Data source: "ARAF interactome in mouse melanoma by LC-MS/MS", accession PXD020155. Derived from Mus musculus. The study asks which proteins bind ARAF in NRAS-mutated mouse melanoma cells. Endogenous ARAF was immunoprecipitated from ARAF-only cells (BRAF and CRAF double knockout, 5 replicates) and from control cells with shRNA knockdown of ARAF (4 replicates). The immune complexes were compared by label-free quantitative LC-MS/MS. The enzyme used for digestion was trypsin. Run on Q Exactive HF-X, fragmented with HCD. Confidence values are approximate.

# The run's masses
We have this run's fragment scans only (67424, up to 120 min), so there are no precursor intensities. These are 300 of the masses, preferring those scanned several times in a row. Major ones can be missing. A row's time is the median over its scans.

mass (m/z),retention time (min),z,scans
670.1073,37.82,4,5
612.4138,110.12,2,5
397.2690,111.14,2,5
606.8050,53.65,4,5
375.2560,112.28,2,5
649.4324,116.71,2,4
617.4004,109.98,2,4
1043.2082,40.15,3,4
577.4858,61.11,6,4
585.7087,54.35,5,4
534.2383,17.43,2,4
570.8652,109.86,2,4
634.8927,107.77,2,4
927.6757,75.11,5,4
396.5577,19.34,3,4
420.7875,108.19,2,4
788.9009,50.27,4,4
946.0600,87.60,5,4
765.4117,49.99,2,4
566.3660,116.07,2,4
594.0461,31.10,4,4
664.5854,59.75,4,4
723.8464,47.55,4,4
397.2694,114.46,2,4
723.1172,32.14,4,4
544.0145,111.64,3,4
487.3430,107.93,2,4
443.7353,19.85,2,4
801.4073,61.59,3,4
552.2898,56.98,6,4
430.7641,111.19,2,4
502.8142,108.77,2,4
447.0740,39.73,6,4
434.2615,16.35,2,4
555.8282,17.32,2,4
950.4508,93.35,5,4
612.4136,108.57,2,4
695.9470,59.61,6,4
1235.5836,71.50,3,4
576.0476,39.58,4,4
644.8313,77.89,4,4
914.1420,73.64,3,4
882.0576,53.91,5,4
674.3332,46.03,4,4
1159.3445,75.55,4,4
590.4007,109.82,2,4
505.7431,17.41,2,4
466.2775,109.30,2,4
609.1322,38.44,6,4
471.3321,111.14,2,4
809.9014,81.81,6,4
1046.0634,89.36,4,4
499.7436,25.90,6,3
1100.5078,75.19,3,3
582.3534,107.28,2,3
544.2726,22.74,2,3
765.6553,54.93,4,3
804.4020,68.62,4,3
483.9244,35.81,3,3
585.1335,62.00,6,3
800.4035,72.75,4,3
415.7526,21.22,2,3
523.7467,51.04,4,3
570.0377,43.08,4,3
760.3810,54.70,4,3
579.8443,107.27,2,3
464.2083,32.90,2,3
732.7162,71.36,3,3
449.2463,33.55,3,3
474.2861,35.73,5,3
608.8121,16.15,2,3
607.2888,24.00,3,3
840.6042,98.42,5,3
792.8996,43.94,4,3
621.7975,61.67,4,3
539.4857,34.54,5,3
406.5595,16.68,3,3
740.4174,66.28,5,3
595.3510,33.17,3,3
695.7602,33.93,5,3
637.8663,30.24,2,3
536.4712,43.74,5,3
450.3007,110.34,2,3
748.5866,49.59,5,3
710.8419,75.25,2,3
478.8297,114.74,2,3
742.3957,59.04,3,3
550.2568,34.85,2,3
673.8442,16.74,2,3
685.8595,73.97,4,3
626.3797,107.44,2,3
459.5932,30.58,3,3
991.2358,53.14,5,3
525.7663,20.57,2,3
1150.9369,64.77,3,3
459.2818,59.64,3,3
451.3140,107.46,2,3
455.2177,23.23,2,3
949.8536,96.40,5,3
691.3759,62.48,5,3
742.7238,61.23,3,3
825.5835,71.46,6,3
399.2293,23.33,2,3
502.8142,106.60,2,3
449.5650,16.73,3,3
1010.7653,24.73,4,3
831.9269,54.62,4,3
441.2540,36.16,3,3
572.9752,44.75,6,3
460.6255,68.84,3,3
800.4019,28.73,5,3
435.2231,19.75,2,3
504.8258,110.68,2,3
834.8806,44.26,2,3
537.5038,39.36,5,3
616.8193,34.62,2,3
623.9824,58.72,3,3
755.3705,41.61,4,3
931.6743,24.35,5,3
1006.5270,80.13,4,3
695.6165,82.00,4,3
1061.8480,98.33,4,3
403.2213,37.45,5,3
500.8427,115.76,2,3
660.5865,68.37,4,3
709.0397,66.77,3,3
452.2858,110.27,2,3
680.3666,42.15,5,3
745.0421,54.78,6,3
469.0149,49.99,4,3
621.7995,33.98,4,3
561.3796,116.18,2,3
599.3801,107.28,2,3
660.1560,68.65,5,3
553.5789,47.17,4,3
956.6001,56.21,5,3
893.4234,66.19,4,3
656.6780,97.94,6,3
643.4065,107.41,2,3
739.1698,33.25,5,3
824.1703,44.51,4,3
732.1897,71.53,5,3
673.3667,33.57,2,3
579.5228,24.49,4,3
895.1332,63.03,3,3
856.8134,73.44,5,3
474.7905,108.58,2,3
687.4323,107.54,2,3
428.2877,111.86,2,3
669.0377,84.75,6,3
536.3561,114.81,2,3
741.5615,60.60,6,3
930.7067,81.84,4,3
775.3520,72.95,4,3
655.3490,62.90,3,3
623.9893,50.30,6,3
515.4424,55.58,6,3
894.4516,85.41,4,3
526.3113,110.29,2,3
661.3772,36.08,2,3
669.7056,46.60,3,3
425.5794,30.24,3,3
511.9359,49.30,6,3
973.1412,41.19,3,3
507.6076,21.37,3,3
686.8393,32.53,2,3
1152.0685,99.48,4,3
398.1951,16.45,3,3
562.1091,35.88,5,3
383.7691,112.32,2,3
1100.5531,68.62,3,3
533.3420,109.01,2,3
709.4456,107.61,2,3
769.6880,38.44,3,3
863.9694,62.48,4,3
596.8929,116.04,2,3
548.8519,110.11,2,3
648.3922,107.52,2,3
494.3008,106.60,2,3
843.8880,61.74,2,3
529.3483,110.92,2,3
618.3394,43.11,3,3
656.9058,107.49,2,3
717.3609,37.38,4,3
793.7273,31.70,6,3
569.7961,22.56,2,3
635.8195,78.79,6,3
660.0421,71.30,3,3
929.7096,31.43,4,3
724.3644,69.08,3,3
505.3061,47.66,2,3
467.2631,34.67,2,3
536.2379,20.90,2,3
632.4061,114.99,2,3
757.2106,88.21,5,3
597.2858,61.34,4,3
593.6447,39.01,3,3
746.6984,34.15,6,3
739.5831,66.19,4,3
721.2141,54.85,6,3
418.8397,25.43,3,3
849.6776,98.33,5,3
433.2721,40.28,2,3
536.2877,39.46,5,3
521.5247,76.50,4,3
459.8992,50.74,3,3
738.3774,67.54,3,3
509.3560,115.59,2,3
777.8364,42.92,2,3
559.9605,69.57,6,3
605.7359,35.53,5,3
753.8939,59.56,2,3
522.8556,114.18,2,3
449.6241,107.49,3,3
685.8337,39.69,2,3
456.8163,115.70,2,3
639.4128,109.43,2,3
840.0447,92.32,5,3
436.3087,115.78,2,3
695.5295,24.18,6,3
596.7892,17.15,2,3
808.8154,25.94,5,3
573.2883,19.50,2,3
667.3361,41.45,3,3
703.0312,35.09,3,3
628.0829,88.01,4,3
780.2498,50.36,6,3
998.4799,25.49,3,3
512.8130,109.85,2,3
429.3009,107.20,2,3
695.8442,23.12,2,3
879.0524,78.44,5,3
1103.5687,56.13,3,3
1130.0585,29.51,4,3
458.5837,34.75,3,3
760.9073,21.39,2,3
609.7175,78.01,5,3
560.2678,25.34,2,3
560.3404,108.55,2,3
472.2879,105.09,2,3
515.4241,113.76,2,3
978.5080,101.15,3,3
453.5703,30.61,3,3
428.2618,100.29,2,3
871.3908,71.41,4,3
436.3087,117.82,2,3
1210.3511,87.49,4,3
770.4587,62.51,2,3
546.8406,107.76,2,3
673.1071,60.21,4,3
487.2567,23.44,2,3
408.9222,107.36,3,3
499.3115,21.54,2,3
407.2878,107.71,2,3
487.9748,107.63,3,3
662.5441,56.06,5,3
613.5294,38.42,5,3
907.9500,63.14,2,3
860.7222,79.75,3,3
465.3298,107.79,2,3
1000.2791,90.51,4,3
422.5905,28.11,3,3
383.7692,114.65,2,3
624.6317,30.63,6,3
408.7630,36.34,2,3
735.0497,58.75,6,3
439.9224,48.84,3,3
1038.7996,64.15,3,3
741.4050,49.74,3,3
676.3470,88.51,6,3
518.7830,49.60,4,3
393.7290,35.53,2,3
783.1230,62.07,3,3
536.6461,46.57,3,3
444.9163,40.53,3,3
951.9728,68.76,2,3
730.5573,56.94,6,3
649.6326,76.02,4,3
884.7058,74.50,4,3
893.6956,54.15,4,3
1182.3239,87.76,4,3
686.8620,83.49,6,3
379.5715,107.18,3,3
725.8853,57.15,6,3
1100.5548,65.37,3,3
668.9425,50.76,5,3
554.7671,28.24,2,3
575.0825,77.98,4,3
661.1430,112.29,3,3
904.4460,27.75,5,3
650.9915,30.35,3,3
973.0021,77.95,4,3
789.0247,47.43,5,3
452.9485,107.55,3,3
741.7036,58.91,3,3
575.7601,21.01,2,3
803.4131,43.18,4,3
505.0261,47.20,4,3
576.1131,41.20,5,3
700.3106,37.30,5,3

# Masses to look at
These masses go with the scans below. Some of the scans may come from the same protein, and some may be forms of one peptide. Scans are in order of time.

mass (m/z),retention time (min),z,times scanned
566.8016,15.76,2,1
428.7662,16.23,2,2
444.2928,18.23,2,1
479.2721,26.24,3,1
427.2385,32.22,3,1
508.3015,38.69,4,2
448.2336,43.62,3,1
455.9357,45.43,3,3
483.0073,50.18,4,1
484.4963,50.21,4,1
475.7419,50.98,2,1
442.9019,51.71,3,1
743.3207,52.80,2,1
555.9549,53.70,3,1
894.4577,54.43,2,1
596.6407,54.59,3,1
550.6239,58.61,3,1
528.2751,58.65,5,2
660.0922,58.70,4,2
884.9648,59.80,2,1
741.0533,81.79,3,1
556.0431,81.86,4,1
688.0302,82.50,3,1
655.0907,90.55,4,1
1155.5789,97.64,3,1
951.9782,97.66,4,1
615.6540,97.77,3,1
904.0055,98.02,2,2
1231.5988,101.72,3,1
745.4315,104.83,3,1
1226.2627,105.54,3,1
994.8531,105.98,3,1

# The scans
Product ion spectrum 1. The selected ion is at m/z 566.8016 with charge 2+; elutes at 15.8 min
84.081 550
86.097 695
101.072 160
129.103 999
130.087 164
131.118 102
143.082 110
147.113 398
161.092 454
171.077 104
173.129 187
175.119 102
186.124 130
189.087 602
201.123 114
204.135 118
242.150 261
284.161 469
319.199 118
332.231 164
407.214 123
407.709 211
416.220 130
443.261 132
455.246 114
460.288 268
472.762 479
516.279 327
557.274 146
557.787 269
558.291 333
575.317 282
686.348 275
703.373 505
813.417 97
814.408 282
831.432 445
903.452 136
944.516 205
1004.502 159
Best hit: TSLQQDQGKK
ID confidence: very strong
Protein: E3 ubiquitin-protein ligase MYCBP2 (Mycbp2, Q7TPH6)
Peak assignments:
mz,ion
147.11,y1
332.23,y3
460.29,y4
575.32,y5
703.37,y6
831.43,y7
416.22,y7²⁺
944.52,y8
472.76,y8²⁺
516.28,y9²⁺
189.09,b2
558.29,b5
129.10,y1-H2O
130.09,y1-NH3
443.26,y4-NH3
686.35,y6-NH3
813.42,y7-H2O
814.41,y7-NH3
407.21,y7-H2O²⁺
407.71,y7-NH3²⁺
171.08,b2-H2O
284.16,b3-H2O
161.09,a2
173.13,internal-SL-CO
186.12,internal-GK
201.12,internal-SL
242.15,internal-LQ
84.08,imm. K-NH3
86.10,imm. L/I
101.07,imm. Q

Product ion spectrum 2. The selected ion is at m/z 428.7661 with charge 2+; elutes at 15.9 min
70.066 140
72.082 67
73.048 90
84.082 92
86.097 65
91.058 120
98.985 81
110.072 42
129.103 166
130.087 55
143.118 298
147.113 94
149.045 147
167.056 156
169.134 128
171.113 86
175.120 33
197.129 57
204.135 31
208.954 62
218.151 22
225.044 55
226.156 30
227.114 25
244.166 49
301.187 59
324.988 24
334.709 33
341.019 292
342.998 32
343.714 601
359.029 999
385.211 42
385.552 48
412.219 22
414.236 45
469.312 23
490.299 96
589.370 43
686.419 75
Best hit: AVPVSQKK
ID confidence: strong
Protein: E3 ubiquitin-protein ligase MYCBP2 (Mycbp2, Q7TPH6)
Peak assignments:
mz,ion
147.11,y1
490.30,y4
589.37,y5
686.42,y6
343.71,y6²⁺
171.11,b2
129.10,y1-H2O
130.09,y1-NH3
334.71,y6-H2O²⁺
143.12,a2
412.22,internal-PVSQ
70.07,imm. P
72.08,imm. V
84.08,imm. K-NH3

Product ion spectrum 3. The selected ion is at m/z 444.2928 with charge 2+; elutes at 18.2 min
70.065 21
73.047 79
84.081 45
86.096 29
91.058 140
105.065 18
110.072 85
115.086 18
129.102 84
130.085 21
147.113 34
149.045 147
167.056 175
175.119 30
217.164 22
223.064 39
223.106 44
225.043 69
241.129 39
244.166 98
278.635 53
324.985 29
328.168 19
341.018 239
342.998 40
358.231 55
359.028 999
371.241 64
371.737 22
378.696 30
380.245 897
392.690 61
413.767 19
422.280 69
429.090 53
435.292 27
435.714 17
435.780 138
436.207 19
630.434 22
Best hit: TRTLLRK
ID confidence: moderate
Protein: E3 ubiquitin-protein ligase MYCBP2 (Mycbp2, Q7TPH6), if the peptide is right
Peak assignments:
mz,ion
147.11,y1
630.43,y5
371.24,b6²⁺
129.10,y1-H2O
130.09,y1-NH3
241.13,b2-NH3
435.29,p-H2O²⁺
435.78,p-NH3²⁺
84.08,imm. K-NH3
86.10,imm. L/I

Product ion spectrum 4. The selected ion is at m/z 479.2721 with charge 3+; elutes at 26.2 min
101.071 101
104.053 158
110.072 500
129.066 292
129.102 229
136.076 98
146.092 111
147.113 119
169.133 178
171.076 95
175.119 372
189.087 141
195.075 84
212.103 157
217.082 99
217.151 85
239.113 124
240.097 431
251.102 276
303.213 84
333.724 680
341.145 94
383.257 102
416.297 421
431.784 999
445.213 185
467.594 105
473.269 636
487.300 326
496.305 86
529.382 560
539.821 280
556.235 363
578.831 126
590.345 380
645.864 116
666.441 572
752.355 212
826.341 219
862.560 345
Best hit: QQTSEPVHILKR
ID confidence: very strong
Protein: E3 ubiquitin-protein ligase MYCBP2 (Mycbp2, Q7TPH6)
Peak assignments:
mz,ion
175.12,y1
303.21,y2
416.30,y3
529.38,y4
666.44,y5
333.72,y5²⁺
383.26,y6²⁺
862.56,y7
431.78,y7²⁺
496.31,y8²⁺
539.82,y9²⁺
590.35,y10²⁺
487.30,y8-H2O²⁺
645.86,y11-NH3²⁺
239.11,b2-H2O
240.10,b2-NH3
341.15,b3-NH3
556.24,b5-H2O
752.36,b7-H2O
101.07,a1
473.27,p-H2O³⁺
171.08,internal-TS-H2O
189.09,internal-TS
217.08,internal-SE
110.07,imm. H

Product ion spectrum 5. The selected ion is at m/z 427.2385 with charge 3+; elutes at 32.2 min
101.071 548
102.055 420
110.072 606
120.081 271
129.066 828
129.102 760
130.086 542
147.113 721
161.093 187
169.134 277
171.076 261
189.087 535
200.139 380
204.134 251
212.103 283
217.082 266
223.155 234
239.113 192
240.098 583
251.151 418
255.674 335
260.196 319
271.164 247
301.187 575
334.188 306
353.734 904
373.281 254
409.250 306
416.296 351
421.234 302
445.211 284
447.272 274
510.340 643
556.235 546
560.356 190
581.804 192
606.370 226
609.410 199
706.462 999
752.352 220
Relative to scan 4, this peptide measures about 156.10 Da lighter. Shifted by that mass, divided by the ion's charge: that scan's y2 to 147.11 (y1 here), y3 to 260.20 (y2 here), y4 to 373.28 (y3 here), y5 to 510.34 (y4 here), y5²⁺ to 255.67 (y4²⁺ here).
Best hit: QQTSEPVHILK
ID confidence: very strong
Protein: E3 ubiquitin-protein ligase MYCBP2 (Mycbp2, Q7TPH6)
Peak assignments:
mz,ion
147.11,y1
260.20,y2
373.28,y3
510.34,y4
255.67,y4²⁺
609.41,y5
706.46,y6
353.73,y6²⁺
129.10,y1-H2O
130.09,y1-NH3
409.25,y7-H2O²⁺
239.11,b2-H2O
240.10,b2-NH3
556.24,b5-H2O
752.35,b7-H2O
101.07,a1
421.23,p-H2O³⁺
161.09,internal-TS-CO
171.08,internal-TS-H2O
189.09,internal-TS
217.08,internal-SE
223.16,internal-HI-CO
251.15,internal-HI
334.19,internal-PVH
447.27,internal-PVHI
560.36,internal-PVHIL
102.06,imm. E
110.07,imm. H

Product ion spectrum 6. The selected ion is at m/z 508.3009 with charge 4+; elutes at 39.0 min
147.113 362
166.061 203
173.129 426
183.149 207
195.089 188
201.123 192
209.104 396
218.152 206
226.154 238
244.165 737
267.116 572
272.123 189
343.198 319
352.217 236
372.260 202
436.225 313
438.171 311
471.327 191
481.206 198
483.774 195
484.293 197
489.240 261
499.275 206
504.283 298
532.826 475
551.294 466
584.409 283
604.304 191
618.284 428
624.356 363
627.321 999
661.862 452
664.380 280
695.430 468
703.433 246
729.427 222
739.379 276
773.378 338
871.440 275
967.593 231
Best hit: VKDPPKGMIPPGTQLVKPK
ID confidence: strong
Protein: E3 ubiquitin-protein ligase MYCBP2 (Mycbp2, Q7TPH6)
Peak assignments:
mz,ion
147.11,y1
244.17,y2
372.26,y3
471.33,y4
584.41,y5
967.59,y9
532.83,y10²⁺
343.20,b3
483.77,b9²⁺
226.15,y2-H2O
624.36,internal-PPKGMI

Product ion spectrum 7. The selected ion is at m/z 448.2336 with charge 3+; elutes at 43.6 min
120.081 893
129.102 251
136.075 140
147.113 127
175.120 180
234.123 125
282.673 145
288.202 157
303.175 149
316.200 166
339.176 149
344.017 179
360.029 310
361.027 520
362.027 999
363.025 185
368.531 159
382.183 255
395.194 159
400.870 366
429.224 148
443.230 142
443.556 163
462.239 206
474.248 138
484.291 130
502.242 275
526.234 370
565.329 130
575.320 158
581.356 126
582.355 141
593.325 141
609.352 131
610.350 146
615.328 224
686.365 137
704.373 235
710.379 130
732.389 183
Best hit: EARYIAITMM[Oxidation]K
ID confidence: weak
Other possibilities: EARYIAITM[Oxidation]MK, weak
The fragments leave the site open.
Protein: E3 ubiquitin-protein ligase MYCBP2 (Mycbp2, Q7TPH6)
Peak assignments under the best match:
mz,ion
147.11,y1
526.23,y4
704.37,b6
129.10,y1-H2O
462.24,y4-CH4SO
575.32,y5-CH4SO
339.18,b3-H2O
502.24,b4-H2O
615.33,b5-H2O
686.37,b6-H2O
136.08,imm. Y

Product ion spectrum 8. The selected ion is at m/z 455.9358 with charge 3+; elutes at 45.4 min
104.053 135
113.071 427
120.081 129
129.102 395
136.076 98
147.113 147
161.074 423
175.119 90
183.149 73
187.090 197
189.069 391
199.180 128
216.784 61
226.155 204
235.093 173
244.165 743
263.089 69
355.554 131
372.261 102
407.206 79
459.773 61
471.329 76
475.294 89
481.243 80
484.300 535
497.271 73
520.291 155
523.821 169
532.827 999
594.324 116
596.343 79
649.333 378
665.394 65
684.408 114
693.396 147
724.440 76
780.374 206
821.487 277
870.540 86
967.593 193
Compared with scan 6, the neutral mass is about 664.39 Da lighter. Shared peaks include scan 6's y1, y2, y3, y4, y9 and y10²⁺.
Best hit: GMIPPGTQLVKPK
ID confidence: very strong
Protein: E3 ubiquitin-protein ligase MYCBP2 (Mycbp2, Q7TPH6)
Peak assignments:
mz,ion
147.11,y1
244.17,y2
372.26,y3
471.33,y4
870.54,y8
967.59,y9
484.30,y9²⁺
532.83,y10²⁺
355.55,y10³⁺
189.07,b2
129.10,y1-H2O
226.16,y2-H2O
475.29,y9-H2O²⁺
523.82,y10-H2O²⁺
161.07,a2
481.24,internal-PPGTQ
497.27,internal-PGTQL
594.32,internal-PPGTQL
596.34,internal-PGTQLV
104.05,imm. M
Another precursor seems to contribute: MMEIMTR, charge 2, m/z 456.21; its peaks: y1 175.12, b2 263.09, y3 407.21, y4 520.29, y5 649.33, y6 780.37

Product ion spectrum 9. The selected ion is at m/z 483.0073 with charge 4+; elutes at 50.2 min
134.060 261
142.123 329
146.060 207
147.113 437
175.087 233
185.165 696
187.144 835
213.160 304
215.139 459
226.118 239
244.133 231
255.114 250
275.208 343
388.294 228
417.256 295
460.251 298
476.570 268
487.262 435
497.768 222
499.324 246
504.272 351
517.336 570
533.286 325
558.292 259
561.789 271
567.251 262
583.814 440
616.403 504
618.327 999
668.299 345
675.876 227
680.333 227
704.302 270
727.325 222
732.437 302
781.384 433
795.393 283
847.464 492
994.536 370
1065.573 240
Best hit: LTSVHENLNSW[Dioxidation]VELKK
ID confidence: very weak
Protein: E3 ubiquitin-protein ligase MYCBP2 (Mycbp2, Q7TPH6), if the peptide is right
Peak assignments:
mz,ion
147.11,y1
275.21,y2
388.29,y3
517.34,y4
616.40,y5
215.14,b2
781.38,b7
499.32,y4-H2O
187.14,a2

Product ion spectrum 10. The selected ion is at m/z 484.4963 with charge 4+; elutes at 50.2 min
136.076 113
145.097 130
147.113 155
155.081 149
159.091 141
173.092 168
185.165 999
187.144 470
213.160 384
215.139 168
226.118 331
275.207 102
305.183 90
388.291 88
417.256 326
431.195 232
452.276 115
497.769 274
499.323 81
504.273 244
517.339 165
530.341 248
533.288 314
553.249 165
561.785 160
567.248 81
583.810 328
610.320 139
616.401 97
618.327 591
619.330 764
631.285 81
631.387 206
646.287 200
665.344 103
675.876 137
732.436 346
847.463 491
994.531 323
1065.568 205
Best hit: LTSVHENLNSWVELKK with a calcium ion in place of two protons (+37.947 Da) (unlocalised)
ID confidence: weak
Protein: E3 ubiquitin-protein ligase MYCBP2 (Mycbp2, Q7TPH6), if the peptide is right
Peak assignments:
mz,ion
147.11,y1
275.21,y2
388.29,y3
517.34,y4
616.40,y5
215.14,b2
567.25,b10²⁺
499.32,y4-H2O
187.14,a2
159.09,imm. W

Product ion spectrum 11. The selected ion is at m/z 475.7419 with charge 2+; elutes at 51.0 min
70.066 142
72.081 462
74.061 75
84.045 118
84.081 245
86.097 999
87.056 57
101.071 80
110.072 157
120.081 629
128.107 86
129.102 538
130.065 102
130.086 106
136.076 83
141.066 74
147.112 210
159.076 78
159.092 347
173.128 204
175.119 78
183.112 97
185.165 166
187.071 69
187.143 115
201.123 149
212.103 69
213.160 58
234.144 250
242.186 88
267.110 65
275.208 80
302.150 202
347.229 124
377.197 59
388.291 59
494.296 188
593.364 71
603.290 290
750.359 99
Best hit: VTFPECVR
ID confidence: strong
Protein: E3 ubiquitin-protein ligase MYCBP2 (Mycbp2, Q7TPH6)
Peak assignments:
mz,ion
175.12,y1
377.20,y3
603.29,y5
302.15,y5²⁺
750.36,y6
201.12,b2
183.11,b2-H2O
173.13,a2
70.07,imm. P
72.08,imm. V
74.06,imm. T
84.05,imm. E-H2O
120.08,imm. F

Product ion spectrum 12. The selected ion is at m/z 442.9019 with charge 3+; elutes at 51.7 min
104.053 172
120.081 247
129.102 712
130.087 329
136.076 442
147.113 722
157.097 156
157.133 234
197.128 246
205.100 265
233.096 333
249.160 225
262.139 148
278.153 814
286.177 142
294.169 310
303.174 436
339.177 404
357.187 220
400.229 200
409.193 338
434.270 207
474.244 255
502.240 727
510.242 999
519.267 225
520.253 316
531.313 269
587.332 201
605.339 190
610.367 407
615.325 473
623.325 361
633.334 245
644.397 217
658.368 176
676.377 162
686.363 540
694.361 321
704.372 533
Best hit: EARYIAITMMK
ID confidence: very strong
Protein: E3 ubiquitin-protein ligase MYCBP2 (Mycbp2, Q7TPH6)
Peak assignments:
mz,ion
147.11,y1
278.15,y2
409.19,y3
205.10,y3²⁺
510.24,y4
623.33,y5
694.36,y6
357.19,b3
520.25,b4
633.33,b5
704.37,b6
129.10,y1-H2O
130.09,y1-NH3
339.18,b3-H2O
502.24,b4-H2O
615.33,b5-H2O
686.36,b6-H2O
400.23,b7-H2O²⁺
605.34,a5
676.38,a6
233.10,internal-TM
286.18,internal-AIT
104.05,imm. M
136.08,imm. Y

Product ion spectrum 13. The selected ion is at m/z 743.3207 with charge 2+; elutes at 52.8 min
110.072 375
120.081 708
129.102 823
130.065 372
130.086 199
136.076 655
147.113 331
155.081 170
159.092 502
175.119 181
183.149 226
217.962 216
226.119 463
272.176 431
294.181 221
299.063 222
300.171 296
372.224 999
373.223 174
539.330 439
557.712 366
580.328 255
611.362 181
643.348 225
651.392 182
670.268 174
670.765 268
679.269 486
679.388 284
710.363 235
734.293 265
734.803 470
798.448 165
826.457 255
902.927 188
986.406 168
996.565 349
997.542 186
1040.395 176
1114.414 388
Best hit: unassigned

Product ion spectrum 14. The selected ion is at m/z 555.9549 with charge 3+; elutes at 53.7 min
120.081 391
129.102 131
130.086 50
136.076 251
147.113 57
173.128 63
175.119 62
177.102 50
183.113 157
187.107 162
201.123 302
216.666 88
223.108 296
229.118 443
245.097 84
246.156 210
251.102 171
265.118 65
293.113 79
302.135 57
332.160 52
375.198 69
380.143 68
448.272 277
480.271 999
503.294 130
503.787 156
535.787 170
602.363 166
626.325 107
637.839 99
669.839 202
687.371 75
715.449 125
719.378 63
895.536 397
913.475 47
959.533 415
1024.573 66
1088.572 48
Best hit: LDVSYEPM[Oxidation]IVKEAR
ID confidence: very strong
Protein: E3 ubiquitin-protein ligase MYCBP2 (Mycbp2, Q7TPH6)
Peak assignments:
mz,ion
175.12,y1
246.16,y2
375.20,y3
503.29,y4
602.36,y5
715.45,y6
959.53,y8
480.27,y8²⁺
1088.57,y9
626.33,y10²⁺
669.84,y11²⁺
719.38,y12²⁺
229.12,b2
895.54,y8-CH4SO
448.27,y8-CH4SO²⁺
1024.57,y9-CH4SO
535.79,y9-H2O²⁺
637.84,y11-CH4SO²⁺
687.37,y12-CH4SO²⁺
201.12,a2
187.11,internal-VS
223.11,internal-SY-CO
245.10,internal-PM[Oxidation]
251.10,internal-SY
265.12,internal-YE-CO
293.11,internal-YE
302.14,internal-DVS
380.14,internal-SYE
136.08,imm. Y

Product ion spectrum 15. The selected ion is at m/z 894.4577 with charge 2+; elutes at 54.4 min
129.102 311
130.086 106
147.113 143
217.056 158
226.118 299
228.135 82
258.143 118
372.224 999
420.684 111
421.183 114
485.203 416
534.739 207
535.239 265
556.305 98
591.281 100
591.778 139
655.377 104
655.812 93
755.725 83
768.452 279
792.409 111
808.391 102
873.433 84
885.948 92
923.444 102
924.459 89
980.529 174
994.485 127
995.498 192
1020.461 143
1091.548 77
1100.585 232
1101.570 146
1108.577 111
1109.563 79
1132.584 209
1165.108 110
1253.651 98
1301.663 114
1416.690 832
Best hit: LARWLQPDSYADPQK
ID confidence: strong
Protein: E3 ubiquitin-protein ligase MYCBP2 (Mycbp2, Q7TPH6)
Peak assignments:
mz,ion
147.11,y1
372.22,y3
808.39,y7
1020.46,y9
768.45,b6
980.53,b8
1301.66,b11
1416.69,b12
129.10,y1-H2O
130.09,y1-NH3
258.14,y2-NH3
885.95,p-NH3²⁺
226.12,internal-QP
Another precursor seems to contribute: KENALVQMADGSQAQLAMSHLNGHK, charge 3, m/z 893.45; its peaks: b5 556.31, b6 655.38, y7 792.41, y9 994.49

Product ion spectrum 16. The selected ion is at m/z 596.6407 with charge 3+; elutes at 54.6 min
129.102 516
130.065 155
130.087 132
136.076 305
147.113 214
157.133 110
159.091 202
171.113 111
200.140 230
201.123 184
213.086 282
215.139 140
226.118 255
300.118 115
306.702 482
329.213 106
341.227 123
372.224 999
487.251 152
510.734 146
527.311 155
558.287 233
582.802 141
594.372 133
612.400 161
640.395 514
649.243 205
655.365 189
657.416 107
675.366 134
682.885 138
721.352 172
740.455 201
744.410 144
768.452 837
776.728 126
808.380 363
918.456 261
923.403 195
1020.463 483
The same neutral mass as scan 15, at another charge and at about the same time. Shared peaks include that scan's b6, y1, y3, y7 and y9.
Best hit: LARWLQPDSYADPQK
ID confidence: very strong
Protein: E3 ubiquitin-protein ligase MYCBP2 (Mycbp2, Q7TPH6)
Peak assignments:
mz,ion
147.11,y1
372.22,y3
487.25,y4
558.29,y5
721.35,y6
808.38,y7
923.40,y8
1020.46,y9
510.73,y9²⁺
341.23,b3
527.31,b4
640.40,b5
768.45,b6
129.10,y1-H2O
130.09,y1-NH3
157.13,a2
612.40,a5
740.46,a6
213.09,internal-PD
226.12,internal-QP
300.12,internal-PDS
649.24,internal-PDSYAD
136.08,imm. Y
159.09,imm. W

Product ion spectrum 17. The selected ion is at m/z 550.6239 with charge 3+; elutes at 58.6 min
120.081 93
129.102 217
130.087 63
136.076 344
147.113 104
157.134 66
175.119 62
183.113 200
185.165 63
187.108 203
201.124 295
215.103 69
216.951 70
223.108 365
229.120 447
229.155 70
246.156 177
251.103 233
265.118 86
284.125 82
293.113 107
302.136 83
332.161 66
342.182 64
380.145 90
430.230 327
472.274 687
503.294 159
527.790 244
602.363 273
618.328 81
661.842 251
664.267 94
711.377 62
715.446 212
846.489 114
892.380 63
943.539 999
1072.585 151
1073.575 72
Relative to scan 14, this peptide measures about 15.99 Da lighter. Recurring here: that scan's b2, y1, y2, y4, y5 and y6. Shifted by that mass, divided by the ion's charge: scan 14's y8 to 943.54, y8²⁺ to 472.27, y9 to 1072.59, y10²⁺ to 618.33, y11²⁺ to 661.84.
Best hit: LDVSYEPMIVKEAR
ID confidence: very strong
Protein: E3 ubiquitin-protein ligase MYCBP2 (Mycbp2, Q7TPH6)
Peak assignments:
mz,ion
175.12,y1
246.16,y2
503.29,y4
602.36,y5
715.45,y6
846.49,y7
943.54,y8
472.27,y8²⁺
1072.59,y9
618.33,y10²⁺
661.84,y11²⁺
711.38,y12²⁺
229.12,b2
527.79,y9-H2O²⁺
201.12,a2
187.11,internal-VS
215.10,internal-DV
223.11,internal-SY-CO
251.10,internal-SY
265.12,internal-YE-CO
284.13,internal-DVS-H2O
293.11,internal-YE
302.14,internal-DVS
342.18,internal-PMI
380.15,internal-SYE
136.08,imm. Y

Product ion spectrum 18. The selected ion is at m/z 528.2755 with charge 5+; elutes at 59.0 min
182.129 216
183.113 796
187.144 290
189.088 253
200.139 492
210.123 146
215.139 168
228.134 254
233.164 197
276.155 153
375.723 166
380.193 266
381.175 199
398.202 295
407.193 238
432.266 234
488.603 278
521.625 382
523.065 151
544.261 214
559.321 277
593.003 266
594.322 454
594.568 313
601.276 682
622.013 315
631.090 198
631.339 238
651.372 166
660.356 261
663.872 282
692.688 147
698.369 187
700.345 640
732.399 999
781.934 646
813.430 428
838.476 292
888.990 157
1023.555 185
Best hit: QVSTENDSTLVHRFPLLVGHMEK
ID confidence: very strong
Protein: E3 ubiquitin-protein ligase MYCBP2 (Mycbp2, Q7TPH6)
Peak assignments:
mz,ion
276.16,y2
407.19,y3
601.28,y5
700.35,y6
813.43,y7
1023.56,y9
663.87,y11²⁺
732.40,y12²⁺
488.60,y12³⁺
781.93,y13²⁺
521.63,y13³⁺
838.48,y14²⁺
559.32,y14³⁺
593.00,y15³⁺
622.01,y16³⁺
660.36,y17³⁺
698.37,y18³⁺
228.13,b2
210.12,b2-H2O
398.20,b4-H2O
200.14,a2
187.14,internal-TL-CO
189.09,internal-ST
215.14,internal-TL

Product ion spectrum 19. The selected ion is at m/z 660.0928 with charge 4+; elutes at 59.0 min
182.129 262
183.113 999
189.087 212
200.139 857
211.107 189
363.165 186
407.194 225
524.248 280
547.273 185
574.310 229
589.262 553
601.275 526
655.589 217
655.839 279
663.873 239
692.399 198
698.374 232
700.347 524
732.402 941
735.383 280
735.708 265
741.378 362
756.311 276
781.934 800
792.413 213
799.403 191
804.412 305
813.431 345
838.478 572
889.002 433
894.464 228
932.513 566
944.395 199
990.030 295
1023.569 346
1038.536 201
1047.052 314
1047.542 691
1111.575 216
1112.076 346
The same neutral mass as scan 18, in a different charge state and at about the same time. The peaks in common include that scan's y6, y7, y9, y11²⁺, y12²⁺, y13²⁺, y14²⁺ and y18³⁺.
Best hit: QVSTENDSTLVHRFPLLVGHMEK
ID confidence: very strong
Protein: E3 ubiquitin-protein ligase MYCBP2 (Mycbp2, Q7TPH6)
Peak assignments:
mz,ion
407.19,y3
601.28,y5
700.35,y6
813.43,y7
1023.57,y9
663.87,y11²⁺
732.40,y12²⁺
781.93,y13²⁺
838.48,y14²⁺
889.00,y15²⁺
932.51,y16²⁺
990.03,y17²⁺
1047.05,y18²⁺
698.37,y18³⁺
1111.58,y19²⁺
741.38,y19³⁺
1047.54,b19²⁺
211.11,b2-NH3
756.31,b7-H2O
944.40,b9-H2O
1038.54,b19-H2O²⁺
200.14,a2
655.59,p-H2O⁴⁺
655.84,p-NH3⁴⁺
189.09,internal-ST
1112.08,y19²⁺ isotope

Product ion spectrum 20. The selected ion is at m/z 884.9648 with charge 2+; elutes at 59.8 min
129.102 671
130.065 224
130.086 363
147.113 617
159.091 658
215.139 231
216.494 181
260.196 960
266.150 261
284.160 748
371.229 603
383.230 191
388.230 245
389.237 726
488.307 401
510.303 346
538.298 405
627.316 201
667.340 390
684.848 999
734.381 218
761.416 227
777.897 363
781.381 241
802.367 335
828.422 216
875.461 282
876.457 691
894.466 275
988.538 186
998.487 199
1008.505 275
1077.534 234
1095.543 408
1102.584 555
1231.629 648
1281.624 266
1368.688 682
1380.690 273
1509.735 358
Best hit: LTSVHENLNSWVELK
ID confidence: very strong
Protein: E3 ubiquitin-protein ligase MYCBP2 (Mycbp2, Q7TPH6)
Peak assignments:
mz,ion
147.11,y1
260.20,y2
389.24,y3
488.31,y4
761.42,y6
875.46,y7
988.54,y8
1102.58,y9
1231.63,y10
1368.69,y11
684.85,y11²⁺
734.38,y12²⁺
777.90,y13²⁺
828.42,y14²⁺
215.14,b2
538.30,b5
667.34,b6
781.38,b7
894.47,b8
1008.51,b9
1095.54,b10
1281.62,b11
1380.69,b12
1509.74,b13
129.10,y1-H2O
130.09,y1-NH3
371.23,y3-H2O
284.16,b3-H2O
383.23,b4-H2O
1077.53,b10-H2O
510.30,a5
876.46,p-NH3²⁺
159.09,imm. W

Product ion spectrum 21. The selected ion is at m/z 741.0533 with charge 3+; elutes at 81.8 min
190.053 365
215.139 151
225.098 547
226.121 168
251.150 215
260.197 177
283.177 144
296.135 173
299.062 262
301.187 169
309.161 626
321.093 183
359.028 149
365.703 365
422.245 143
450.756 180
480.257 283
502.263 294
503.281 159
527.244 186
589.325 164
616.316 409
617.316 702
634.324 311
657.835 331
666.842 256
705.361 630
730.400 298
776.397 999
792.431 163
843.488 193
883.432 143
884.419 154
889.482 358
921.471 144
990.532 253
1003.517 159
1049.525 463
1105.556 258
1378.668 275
Best hit: SHAALHILGCLDTLAAMQDLK
ID confidence: very strong
Protein: E3 ubiquitin-protein ligase MYCBP2 (Mycbp2, Q7TPH6)
Peak assignments:
mz,ion
260.20,y2
503.28,y4
634.32,y5
705.36,y6
776.40,y7
889.48,y8
990.53,y9
1105.56,y10
1378.67,y13
225.10,b2
296.14,b3
480.26,b5
617.32,b6
309.16,b6²⁺
730.40,b7
365.70,b7²⁺
843.49,b8
422.25,b8²⁺
450.76,b9²⁺
1003.52,b10
502.26,b10²⁺
616.32,b12²⁺
666.84,b13²⁺
657.84,b13-H2O²⁺
589.33,a6
215.14,internal-TL
251.15,internal-LH

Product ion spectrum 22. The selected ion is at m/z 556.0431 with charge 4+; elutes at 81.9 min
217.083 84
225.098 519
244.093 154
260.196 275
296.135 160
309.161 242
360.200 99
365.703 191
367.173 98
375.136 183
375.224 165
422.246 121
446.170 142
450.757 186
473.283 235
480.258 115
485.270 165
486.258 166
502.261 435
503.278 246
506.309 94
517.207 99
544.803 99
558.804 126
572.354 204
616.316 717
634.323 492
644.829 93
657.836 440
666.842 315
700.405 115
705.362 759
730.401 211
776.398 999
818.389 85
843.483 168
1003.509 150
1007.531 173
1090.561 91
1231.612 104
The same neutral mass as scan 21, at another charge and at about the same time. Recurring here: that scan's b10²⁺, b12²⁺, b13²⁺, y2, y4, y5, y6 and y7.
Best hit: SHAALHILGCLDTLAAMQDLK
ID confidence: very strong
Protein: E3 ubiquitin-protein ligase MYCBP2 (Mycbp2, Q7TPH6)
Peak assignments:
mz,ion
260.20,y2
375.22,y3
503.28,y4
634.32,y5
705.36,y6
776.40,y7
225.10,b2
296.14,b3
367.17,b4
480.26,b5
309.16,b6²⁺
730.40,b7
365.70,b7²⁺
843.48,b8
422.25,b8²⁺
450.76,b9²⁺
1003.51,b10
502.26,b10²⁺
558.80,b11²⁺
616.32,b12²⁺
666.84,b13²⁺
485.27,y4-H2O
486.26,y4-NH3
657.84,b13-H2O²⁺
217.08,internal-DT
244.09,internal-QD
375.14,internal-MQD
446.17,internal-AMQD

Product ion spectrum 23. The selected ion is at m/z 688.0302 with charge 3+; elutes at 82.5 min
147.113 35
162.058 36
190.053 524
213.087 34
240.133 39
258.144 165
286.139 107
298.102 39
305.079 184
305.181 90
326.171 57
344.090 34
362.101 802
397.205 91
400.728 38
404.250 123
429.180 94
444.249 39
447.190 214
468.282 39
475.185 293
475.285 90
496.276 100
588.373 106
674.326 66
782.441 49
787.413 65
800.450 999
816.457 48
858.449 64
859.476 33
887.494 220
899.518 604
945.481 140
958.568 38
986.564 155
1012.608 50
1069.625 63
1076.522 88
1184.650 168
Best hit: TSSSRLLAAVMSALCHTSVK
ID confidence: strong
Protein: E3 ubiquitin-protein ligase MYCBP2 (Mycbp2, Q7TPH6)
Peak assignments:
mz,ion
147.11,y1
674.33,y6
787.41,y7
858.45,y8
945.48,y9
1076.52,y10
816.46,b8
887.49,b9
444.25,b9²⁺
986.56,b10
958.57,a10

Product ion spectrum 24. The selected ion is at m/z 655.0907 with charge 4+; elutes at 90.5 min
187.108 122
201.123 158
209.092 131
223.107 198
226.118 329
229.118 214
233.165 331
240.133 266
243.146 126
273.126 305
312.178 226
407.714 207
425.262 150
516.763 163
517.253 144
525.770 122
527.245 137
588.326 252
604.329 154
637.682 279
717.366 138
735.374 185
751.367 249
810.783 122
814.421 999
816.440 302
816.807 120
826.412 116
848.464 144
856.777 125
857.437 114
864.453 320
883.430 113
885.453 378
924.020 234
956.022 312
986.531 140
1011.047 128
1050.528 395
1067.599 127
Best hit: LDVSYEPMIVKEARYIAITM[Oxidation]MK
ID confidence: very weak
Other possibilities: LDVSYEPMIVKEARYIAITMM[Oxidation]K, very weak; LDVSYEPM[Oxidation]IVKEARYIAITMMK, very weak
The fragments leave the site open.
Protein: E3 ubiquitin-protein ligase MYCBP2 (Mycbp2, Q7TPH6), if the peptide is right
Peak assignments under the best match:
mz,ion
956.02,y16²⁺
637.68,y16³⁺
229.12,b2
816.44,b14²⁺
924.02,y16-CH4SO²⁺
201.12,a2
Another precursor seems to contribute: LFWLM[Oxidation]ALADSK, charge 2, m/z 655.84; its peaks: y6 604.33, y7 751.37, y8 864.45, y9 1050.53

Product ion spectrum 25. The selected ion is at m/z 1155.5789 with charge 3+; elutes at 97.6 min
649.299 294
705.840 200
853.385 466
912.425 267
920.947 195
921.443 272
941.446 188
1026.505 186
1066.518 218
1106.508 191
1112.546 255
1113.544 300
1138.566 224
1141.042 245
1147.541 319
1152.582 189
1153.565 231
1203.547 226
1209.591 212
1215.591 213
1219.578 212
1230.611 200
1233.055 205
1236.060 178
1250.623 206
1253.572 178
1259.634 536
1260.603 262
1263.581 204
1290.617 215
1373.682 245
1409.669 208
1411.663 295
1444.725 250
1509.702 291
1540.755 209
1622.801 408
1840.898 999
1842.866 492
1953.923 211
Best hit: KYSGSSGWPTM[Oxidation]VLVLPGNEALFSLETASDYVK selected as M+2
ID confidence: weak
Protein: E3 ubiquitin-protein ligase MYCBP2 (Mycbp2, Q7TPH6), if the peptide is right
Peak assignments:
mz,ion
912.43,y8
1112.55,y10
1840.90,y17
920.95,y17²⁺
853.39,b8
649.30,b12²⁺
705.84,b13²⁺
921.44,y17²⁺ isotope
1113.54,y10 isotope

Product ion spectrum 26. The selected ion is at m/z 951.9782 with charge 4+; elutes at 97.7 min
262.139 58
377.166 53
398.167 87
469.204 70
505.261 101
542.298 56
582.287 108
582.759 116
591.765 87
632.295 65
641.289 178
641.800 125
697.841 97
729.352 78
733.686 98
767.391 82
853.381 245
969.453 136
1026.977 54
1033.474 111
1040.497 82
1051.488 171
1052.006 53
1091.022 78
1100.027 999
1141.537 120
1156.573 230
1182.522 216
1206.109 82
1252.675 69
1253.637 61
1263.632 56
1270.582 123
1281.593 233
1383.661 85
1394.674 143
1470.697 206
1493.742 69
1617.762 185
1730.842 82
Best hit: KYSGSSGWPTMVLVLPGNEALFSLETASDYVKDDK
ID confidence: strong
Protein: E3 ubiquitin-protein ligase MYCBP2 (Mycbp2, Q7TPH6)
Peak assignments:
mz,ion
262.14,y2
377.17,y3
505.26,y4
767.39,y6
969.45,y8
1040.50,y9
1141.54,y10
1270.58,y11
1383.66,y12
1470.70,y13
1617.76,y14
1730.84,y15
1100.03,y20²⁺
733.69,y20³⁺
1156.57,y21²⁺
1206.11,y22²⁺
853.38,b8
1051.49,b10
1182.52,b11
591.77,b11²⁺
1281.59,b12
1394.67,b13
697.84,b13²⁺
1493.74,b14
1091.02,y20-H2O²⁺
1253.64,y23-H2O²⁺
1033.47,b10-H2O
582.76,b11-H2O²⁺
632.30,b12-H2O²⁺
398.17,internal-PGNE
469.20,internal-PGNEA
542.30,internal-PTMVL
582.29,internal-PGNEAL

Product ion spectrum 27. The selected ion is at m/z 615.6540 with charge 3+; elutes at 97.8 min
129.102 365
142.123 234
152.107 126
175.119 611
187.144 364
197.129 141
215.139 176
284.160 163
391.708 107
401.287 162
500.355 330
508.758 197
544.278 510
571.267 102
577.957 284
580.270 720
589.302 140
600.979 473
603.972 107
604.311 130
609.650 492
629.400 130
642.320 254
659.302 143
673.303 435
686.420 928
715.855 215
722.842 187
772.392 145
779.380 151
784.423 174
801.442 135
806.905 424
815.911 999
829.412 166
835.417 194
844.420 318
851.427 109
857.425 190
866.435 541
Best hit: LTSLFPIAYDGEVLLR with a calcium ion in place of two protons (+37.947 Da) (unlocalised)
ID confidence: strong
Protein: E3 ubiquitin-protein ligase MYCBP2 (Mycbp2, Q7TPH6)
Peak assignments:
mz,ion
175.12,y1
401.29,y3
500.36,y4
629.40,y5
686.42,y6
642.32,y11²⁺
715.86,y12²⁺
772.39,y13²⁺
815.91,y14²⁺
544.28,y14³⁺
866.44,y15²⁺
577.96,y15³⁺
215.14,b2
806.91,y14-H2O²⁺
857.43,y15-H2O²⁺
197.13,b2-H2O
284.16,b3-H2O
187.14,a2
609.65,p-H2O³⁺

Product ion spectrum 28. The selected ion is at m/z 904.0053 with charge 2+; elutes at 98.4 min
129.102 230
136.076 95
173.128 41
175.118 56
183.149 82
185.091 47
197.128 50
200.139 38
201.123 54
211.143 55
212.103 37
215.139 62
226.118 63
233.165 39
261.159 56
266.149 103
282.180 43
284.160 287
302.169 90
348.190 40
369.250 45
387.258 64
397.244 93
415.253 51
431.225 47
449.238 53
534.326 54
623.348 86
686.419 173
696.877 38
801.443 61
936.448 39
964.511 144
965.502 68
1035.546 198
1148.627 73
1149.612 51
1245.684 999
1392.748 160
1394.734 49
Compared with scan 27, the neutral mass is about 37.94 Da lighter. Recurring here: scan 27's b2, y1 and y6. Shifted by that mass, divided by the ion's charge: scan 27's y11²⁺ to 623.35, y12²⁺ to 696.88.
Best hit: LTSLFPIAYDGEVLLR
ID confidence: very strong
Protein: E3 ubiquitin-protein ligase MYCBP2 (Mycbp2, Q7TPH6)
Peak assignments:
mz,ion
175.12,y1
686.42,y6
801.44,y7
964.51,y8
1035.55,y9
1148.63,y10
1245.68,y11
623.35,y11²⁺
1392.75,y12
696.88,y12²⁺
215.14,b2
302.17,b3
415.25,b4
197.13,b2-H2O
284.16,b3-H2O
397.24,b4-H2O
387.26,a4
173.13,internal-SL-CO
183.15,internal-PI-CO
201.12,internal-SL
211.14,internal-PI
233.17,internal-LF-CO
261.16,internal-LF
282.18,internal-PIA
348.19,internal-SLF
449.24,internal-TSLF
136.08,imm. Y

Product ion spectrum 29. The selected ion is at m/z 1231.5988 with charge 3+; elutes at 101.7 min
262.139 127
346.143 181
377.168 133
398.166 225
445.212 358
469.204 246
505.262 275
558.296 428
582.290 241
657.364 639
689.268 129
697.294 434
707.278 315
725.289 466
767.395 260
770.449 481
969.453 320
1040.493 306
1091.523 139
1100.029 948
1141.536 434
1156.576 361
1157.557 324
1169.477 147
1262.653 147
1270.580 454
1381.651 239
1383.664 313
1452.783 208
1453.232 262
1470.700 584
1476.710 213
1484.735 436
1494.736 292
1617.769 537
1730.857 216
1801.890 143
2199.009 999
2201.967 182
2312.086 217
Compared with scan 26, the neutral mass is about 112.11 Da lighter. Recurring here: that scan's y10, y11, y12, y13, y14, y15, y20²⁺ and y21²⁺. Shifted by that mass: scan 26's b14 to 1381.65 (b13 here).
Best hit: YSGSSGWPTM[Oxidation]VLVLPGNEALFSLETASDYVKDDK
ID confidence: very strong
Protein: E3 ubiquitin-protein ligase MYCBP2 (Mycbp2, Q7TPH6)
Peak assignments:
mz,ion
262.14,y2
377.17,y3
505.26,y4
767.40,y6
969.45,y8
1040.49,y9
1141.54,y10
1270.58,y11
1383.66,y12
1470.70,y13
1617.77,y14
1730.86,y15
1801.89,y16
1100.03,y20²⁺
1156.58,y21²⁺
1262.65,y23²⁺
1484.74,y27²⁺
725.29,b7
1381.65,b13
1494.74,b14
1091.52,y20-NH3²⁺
707.28,b7-H2O
1476.71,b14-H2O
697.29,a7
346.14,internal-PTM[Oxidation]
398.17,internal-PGNE
445.21,internal-PTM[Oxidation]V
469.20,internal-PGNEA
558.30,internal-PTM[Oxidation]VL
582.29,internal-PGNEAL
657.36,internal-PTM[Oxidation]VLV

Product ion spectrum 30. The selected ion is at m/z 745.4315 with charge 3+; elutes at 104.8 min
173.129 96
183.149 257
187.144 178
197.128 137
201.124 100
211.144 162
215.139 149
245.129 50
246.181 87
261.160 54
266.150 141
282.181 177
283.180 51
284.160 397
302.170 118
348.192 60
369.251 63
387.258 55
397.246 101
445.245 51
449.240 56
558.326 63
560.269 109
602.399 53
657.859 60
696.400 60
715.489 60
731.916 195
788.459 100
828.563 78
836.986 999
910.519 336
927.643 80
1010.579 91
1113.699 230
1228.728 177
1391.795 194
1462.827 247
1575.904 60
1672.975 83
Against scan 28, this peptide measures about 427.28 Da heavier. Shared peaks include that scan's b2 and b3. Shifted by that mass: scan 28's y1 to 602.40 (y5 here), y6 to 1113.70 (y10 here), y7 to 1228.73 (y11 here), y8 to 1391.80 (y12 here), y9 to 1462.83 (y13 here).
Best hit: LTSLFPIAYDGEVLLRSIVK
ID confidence: very strong
Protein: E3 ubiquitin-protein ligase MYCBP2 (Mycbp2, Q7TPH6)
Peak assignments:
mz,ion
246.18,y2
602.40,y5
715.49,y6
828.56,y7
927.64,y8
1113.70,y10
1228.73,y11
1391.80,y12
696.40,y12²⁺
1462.83,y13
731.92,y13²⁺
1575.90,y14
788.46,y14²⁺
1672.98,y15
836.99,y15²⁺
910.52,y16²⁺
1010.58,y18²⁺
215.14,b2
302.17,b3
197.13,b2-H2O
284.16,b3-H2O
397.25,b4-H2O
187.14,a2
173.13,internal-SL-CO
183.15,internal-PI-CO
201.12,internal-SL
211.14,internal-PI
245.13,internal-FP
261.16,internal-LF
282.18,internal-PIA
348.19,internal-SLF
445.25,internal-SLFP
449.24,internal-TSLF
560.27,internal-PIAYD

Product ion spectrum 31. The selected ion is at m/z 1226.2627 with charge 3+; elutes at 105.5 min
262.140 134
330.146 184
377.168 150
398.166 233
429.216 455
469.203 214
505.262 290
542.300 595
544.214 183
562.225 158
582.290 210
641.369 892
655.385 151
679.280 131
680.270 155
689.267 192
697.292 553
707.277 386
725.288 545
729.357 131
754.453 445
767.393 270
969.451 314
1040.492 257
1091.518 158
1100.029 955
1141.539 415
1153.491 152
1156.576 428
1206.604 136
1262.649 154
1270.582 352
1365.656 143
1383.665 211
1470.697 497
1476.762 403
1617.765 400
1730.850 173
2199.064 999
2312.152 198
Relative to scan 29, the neutral mass is about 16.01 Da lighter. The peaks in common include that scan's y11, y12, y13, y14, y15, y20²⁺, y21²⁺ and y23²⁺. Shifted by that mass, divided by the ion's charge: that scan's b13 to 1365.66, y27²⁺ to 1476.76.
Best hit: YSGSSGWPTMVLVLPGNEALFSLETASDYVKDDK
ID confidence: strong
Protein: E3 ubiquitin-protein ligase MYCBP2 (Mycbp2, Q7TPH6)
Peak assignments:
mz,ion
262.14,y2
377.17,y3
505.26,y4
767.39,y6
969.45,y8
1040.49,y9
1141.54,y10
1270.58,y11
1383.67,y12
1470.70,y13
1617.77,y14
1730.85,y15
2199.06,y20
1100.03,y20²⁺
2312.15,y21
1156.58,y21²⁺
1262.65,y23²⁺
1476.76,y27²⁺
725.29,b7
1153.49,b11
1365.66,b13
1091.52,y20-NH3²⁺
707.28,b7-H2O
697.29,a7
330.15,internal-PTM
398.17,internal-PGNE
429.22,internal-PTMV
469.20,internal-PGNEA
542.30,internal-PTMVL
582.29,internal-PGNEAL
641.37,internal-PTMVLV

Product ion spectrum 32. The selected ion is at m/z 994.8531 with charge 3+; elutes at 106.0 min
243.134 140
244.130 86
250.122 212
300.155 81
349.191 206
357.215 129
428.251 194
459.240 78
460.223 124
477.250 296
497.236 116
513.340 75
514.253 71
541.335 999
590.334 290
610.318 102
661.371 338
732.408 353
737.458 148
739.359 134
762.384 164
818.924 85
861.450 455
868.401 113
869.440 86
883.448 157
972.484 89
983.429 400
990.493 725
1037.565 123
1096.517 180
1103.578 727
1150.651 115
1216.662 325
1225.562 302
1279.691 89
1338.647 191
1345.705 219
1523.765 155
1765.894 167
Best hit: KDLALPVGNELEEDLEILEEAALQVCK selected as M+1
ID confidence: very strong
Protein: E3 ubiquitin-protein ligase MYCBP2 (Mycbp2, Q7TPH6)
Peak assignments:
mz,ion
250.12,y2
349.19,y3
477.25,y4
590.33,y5
661.37,y6
732.41,y7
861.45,y8
990.49,y9
1103.58,y10
1216.66,y11
1345.71,y12
244.13,b2
357.22,b3
428.25,b4
541.34,b5
737.46,b7
1037.57,b10
1150.65,b11
1279.69,b12
1523.77,b14
762.38,b14²⁺
818.92,b15²⁺
1765.89,b16
883.45,b16²⁺
459.24,y4-H2O
460.22,y4-NH3
972.48,y9-H2O
513.34,a5
243.13,internal-EL
300.16,internal-DLA
497.24,internal-PVGNE
610.32,internal-PVGNEL

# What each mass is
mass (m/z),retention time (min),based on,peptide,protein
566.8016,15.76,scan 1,TSLQQDQGKK,Mycbp2
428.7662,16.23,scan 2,AVPVSQKK,Mycbp2
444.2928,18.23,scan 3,TRTLLRK (uncertain),"Mycbp2, if the peptide is right"
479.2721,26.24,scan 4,QQTSEPVHILKR,Mycbp2
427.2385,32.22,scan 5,QQTSEPVHILK,Mycbp2
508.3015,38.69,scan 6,VKDPPKGMIPPGTQLVKPK,Mycbp2
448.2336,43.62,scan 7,EARYIAITMM[Oxidation]K (site uncertain),Mycbp2
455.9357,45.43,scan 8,GMIPPGTQLVKPK,Mycbp2
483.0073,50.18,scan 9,LTSVHENLNSW[Dioxidation]VELKK (only a guess),"Mycbp2, if the peptide is right"
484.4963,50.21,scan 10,"LTSVHENLNSWVELKK plus a calcium ion in place of two protons (+37.947 Da), site not determined (only a guess)","Mycbp2, if the peptide is right"
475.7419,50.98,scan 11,VTFPECVR,Mycbp2
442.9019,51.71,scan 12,EARYIAITMMK,Mycbp2
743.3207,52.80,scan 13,no label,-
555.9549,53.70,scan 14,LDVSYEPM[Oxidation]IVKEAR,Mycbp2
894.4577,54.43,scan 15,LARWLQPDSYADPQK,Mycbp2
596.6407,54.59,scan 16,LARWLQPDSYADPQK,Mycbp2
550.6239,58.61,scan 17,LDVSYEPMIVKEAR,Mycbp2
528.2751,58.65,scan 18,QVSTENDSTLVHRFPLLVGHMEK,Mycbp2
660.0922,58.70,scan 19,QVSTENDSTLVHRFPLLVGHMEK,Mycbp2
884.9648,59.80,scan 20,LTSVHENLNSWVELK,Mycbp2
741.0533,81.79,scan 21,SHAALHILGCLDTLAAMQDLK,Mycbp2
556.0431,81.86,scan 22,SHAALHILGCLDTLAAMQDLK,Mycbp2
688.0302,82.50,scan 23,TSSSRLLAAVMSALCHTSVK,Mycbp2
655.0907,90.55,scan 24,LDVSYEPMIVKEARYIAITM[Oxidation]MK (only a guess),"Mycbp2, if the peptide is right"
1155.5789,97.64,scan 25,KYSGSSGWPTM[Oxidation]VLVLPGNEALFSLETASDYVK selected as M+2 (uncertain),"Mycbp2, if the peptide is right"
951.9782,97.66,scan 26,KYSGSSGWPTMVLVLPGNEALFSLETASDYVKDDK,Mycbp2
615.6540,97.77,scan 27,LTSLFPIAYDGEVLLR + a calcium ion in place of two protons (+37.947 Da) (site open),Mycbp2
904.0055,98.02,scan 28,LTSLFPIAYDGEVLLR,Mycbp2
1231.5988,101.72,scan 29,YSGSSGWPTM[Oxidation]VLVLPGNEALFSLETASDYVKDDK,Mycbp2
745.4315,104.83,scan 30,LTSLFPIAYDGEVLLRSIVK,Mycbp2
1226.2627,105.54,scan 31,YSGSSGWPTMVLVLPGNEALFSLETASDYVKDDK,Mycbp2
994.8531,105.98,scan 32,KDLALPVGNELEEDLEILEEAALQVCK selected as M+1,Mycbp2

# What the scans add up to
- Scans 1, 2, 4, 5, 6, 7, 8, 11, 12, 14, 15, 16, 17, 18, 19, 20, 21, 22, 23, 26, 27, 28, 29, 30, 31 and 32: 19 peptides of E3 ubiquitin-protein ligase MYCBP2 (Mycbp2, Q7TPH6). These scans cover residues 1189-1209, 1398-1409, 1579-1641, 2036-2043, 2080-2129, 2173-2199, 2252-2266, 2307-2324, 2351-2372 and 2437-2455 of its 4749 residues. Scans 3, 9, 10, 24 and 25 may belong here too.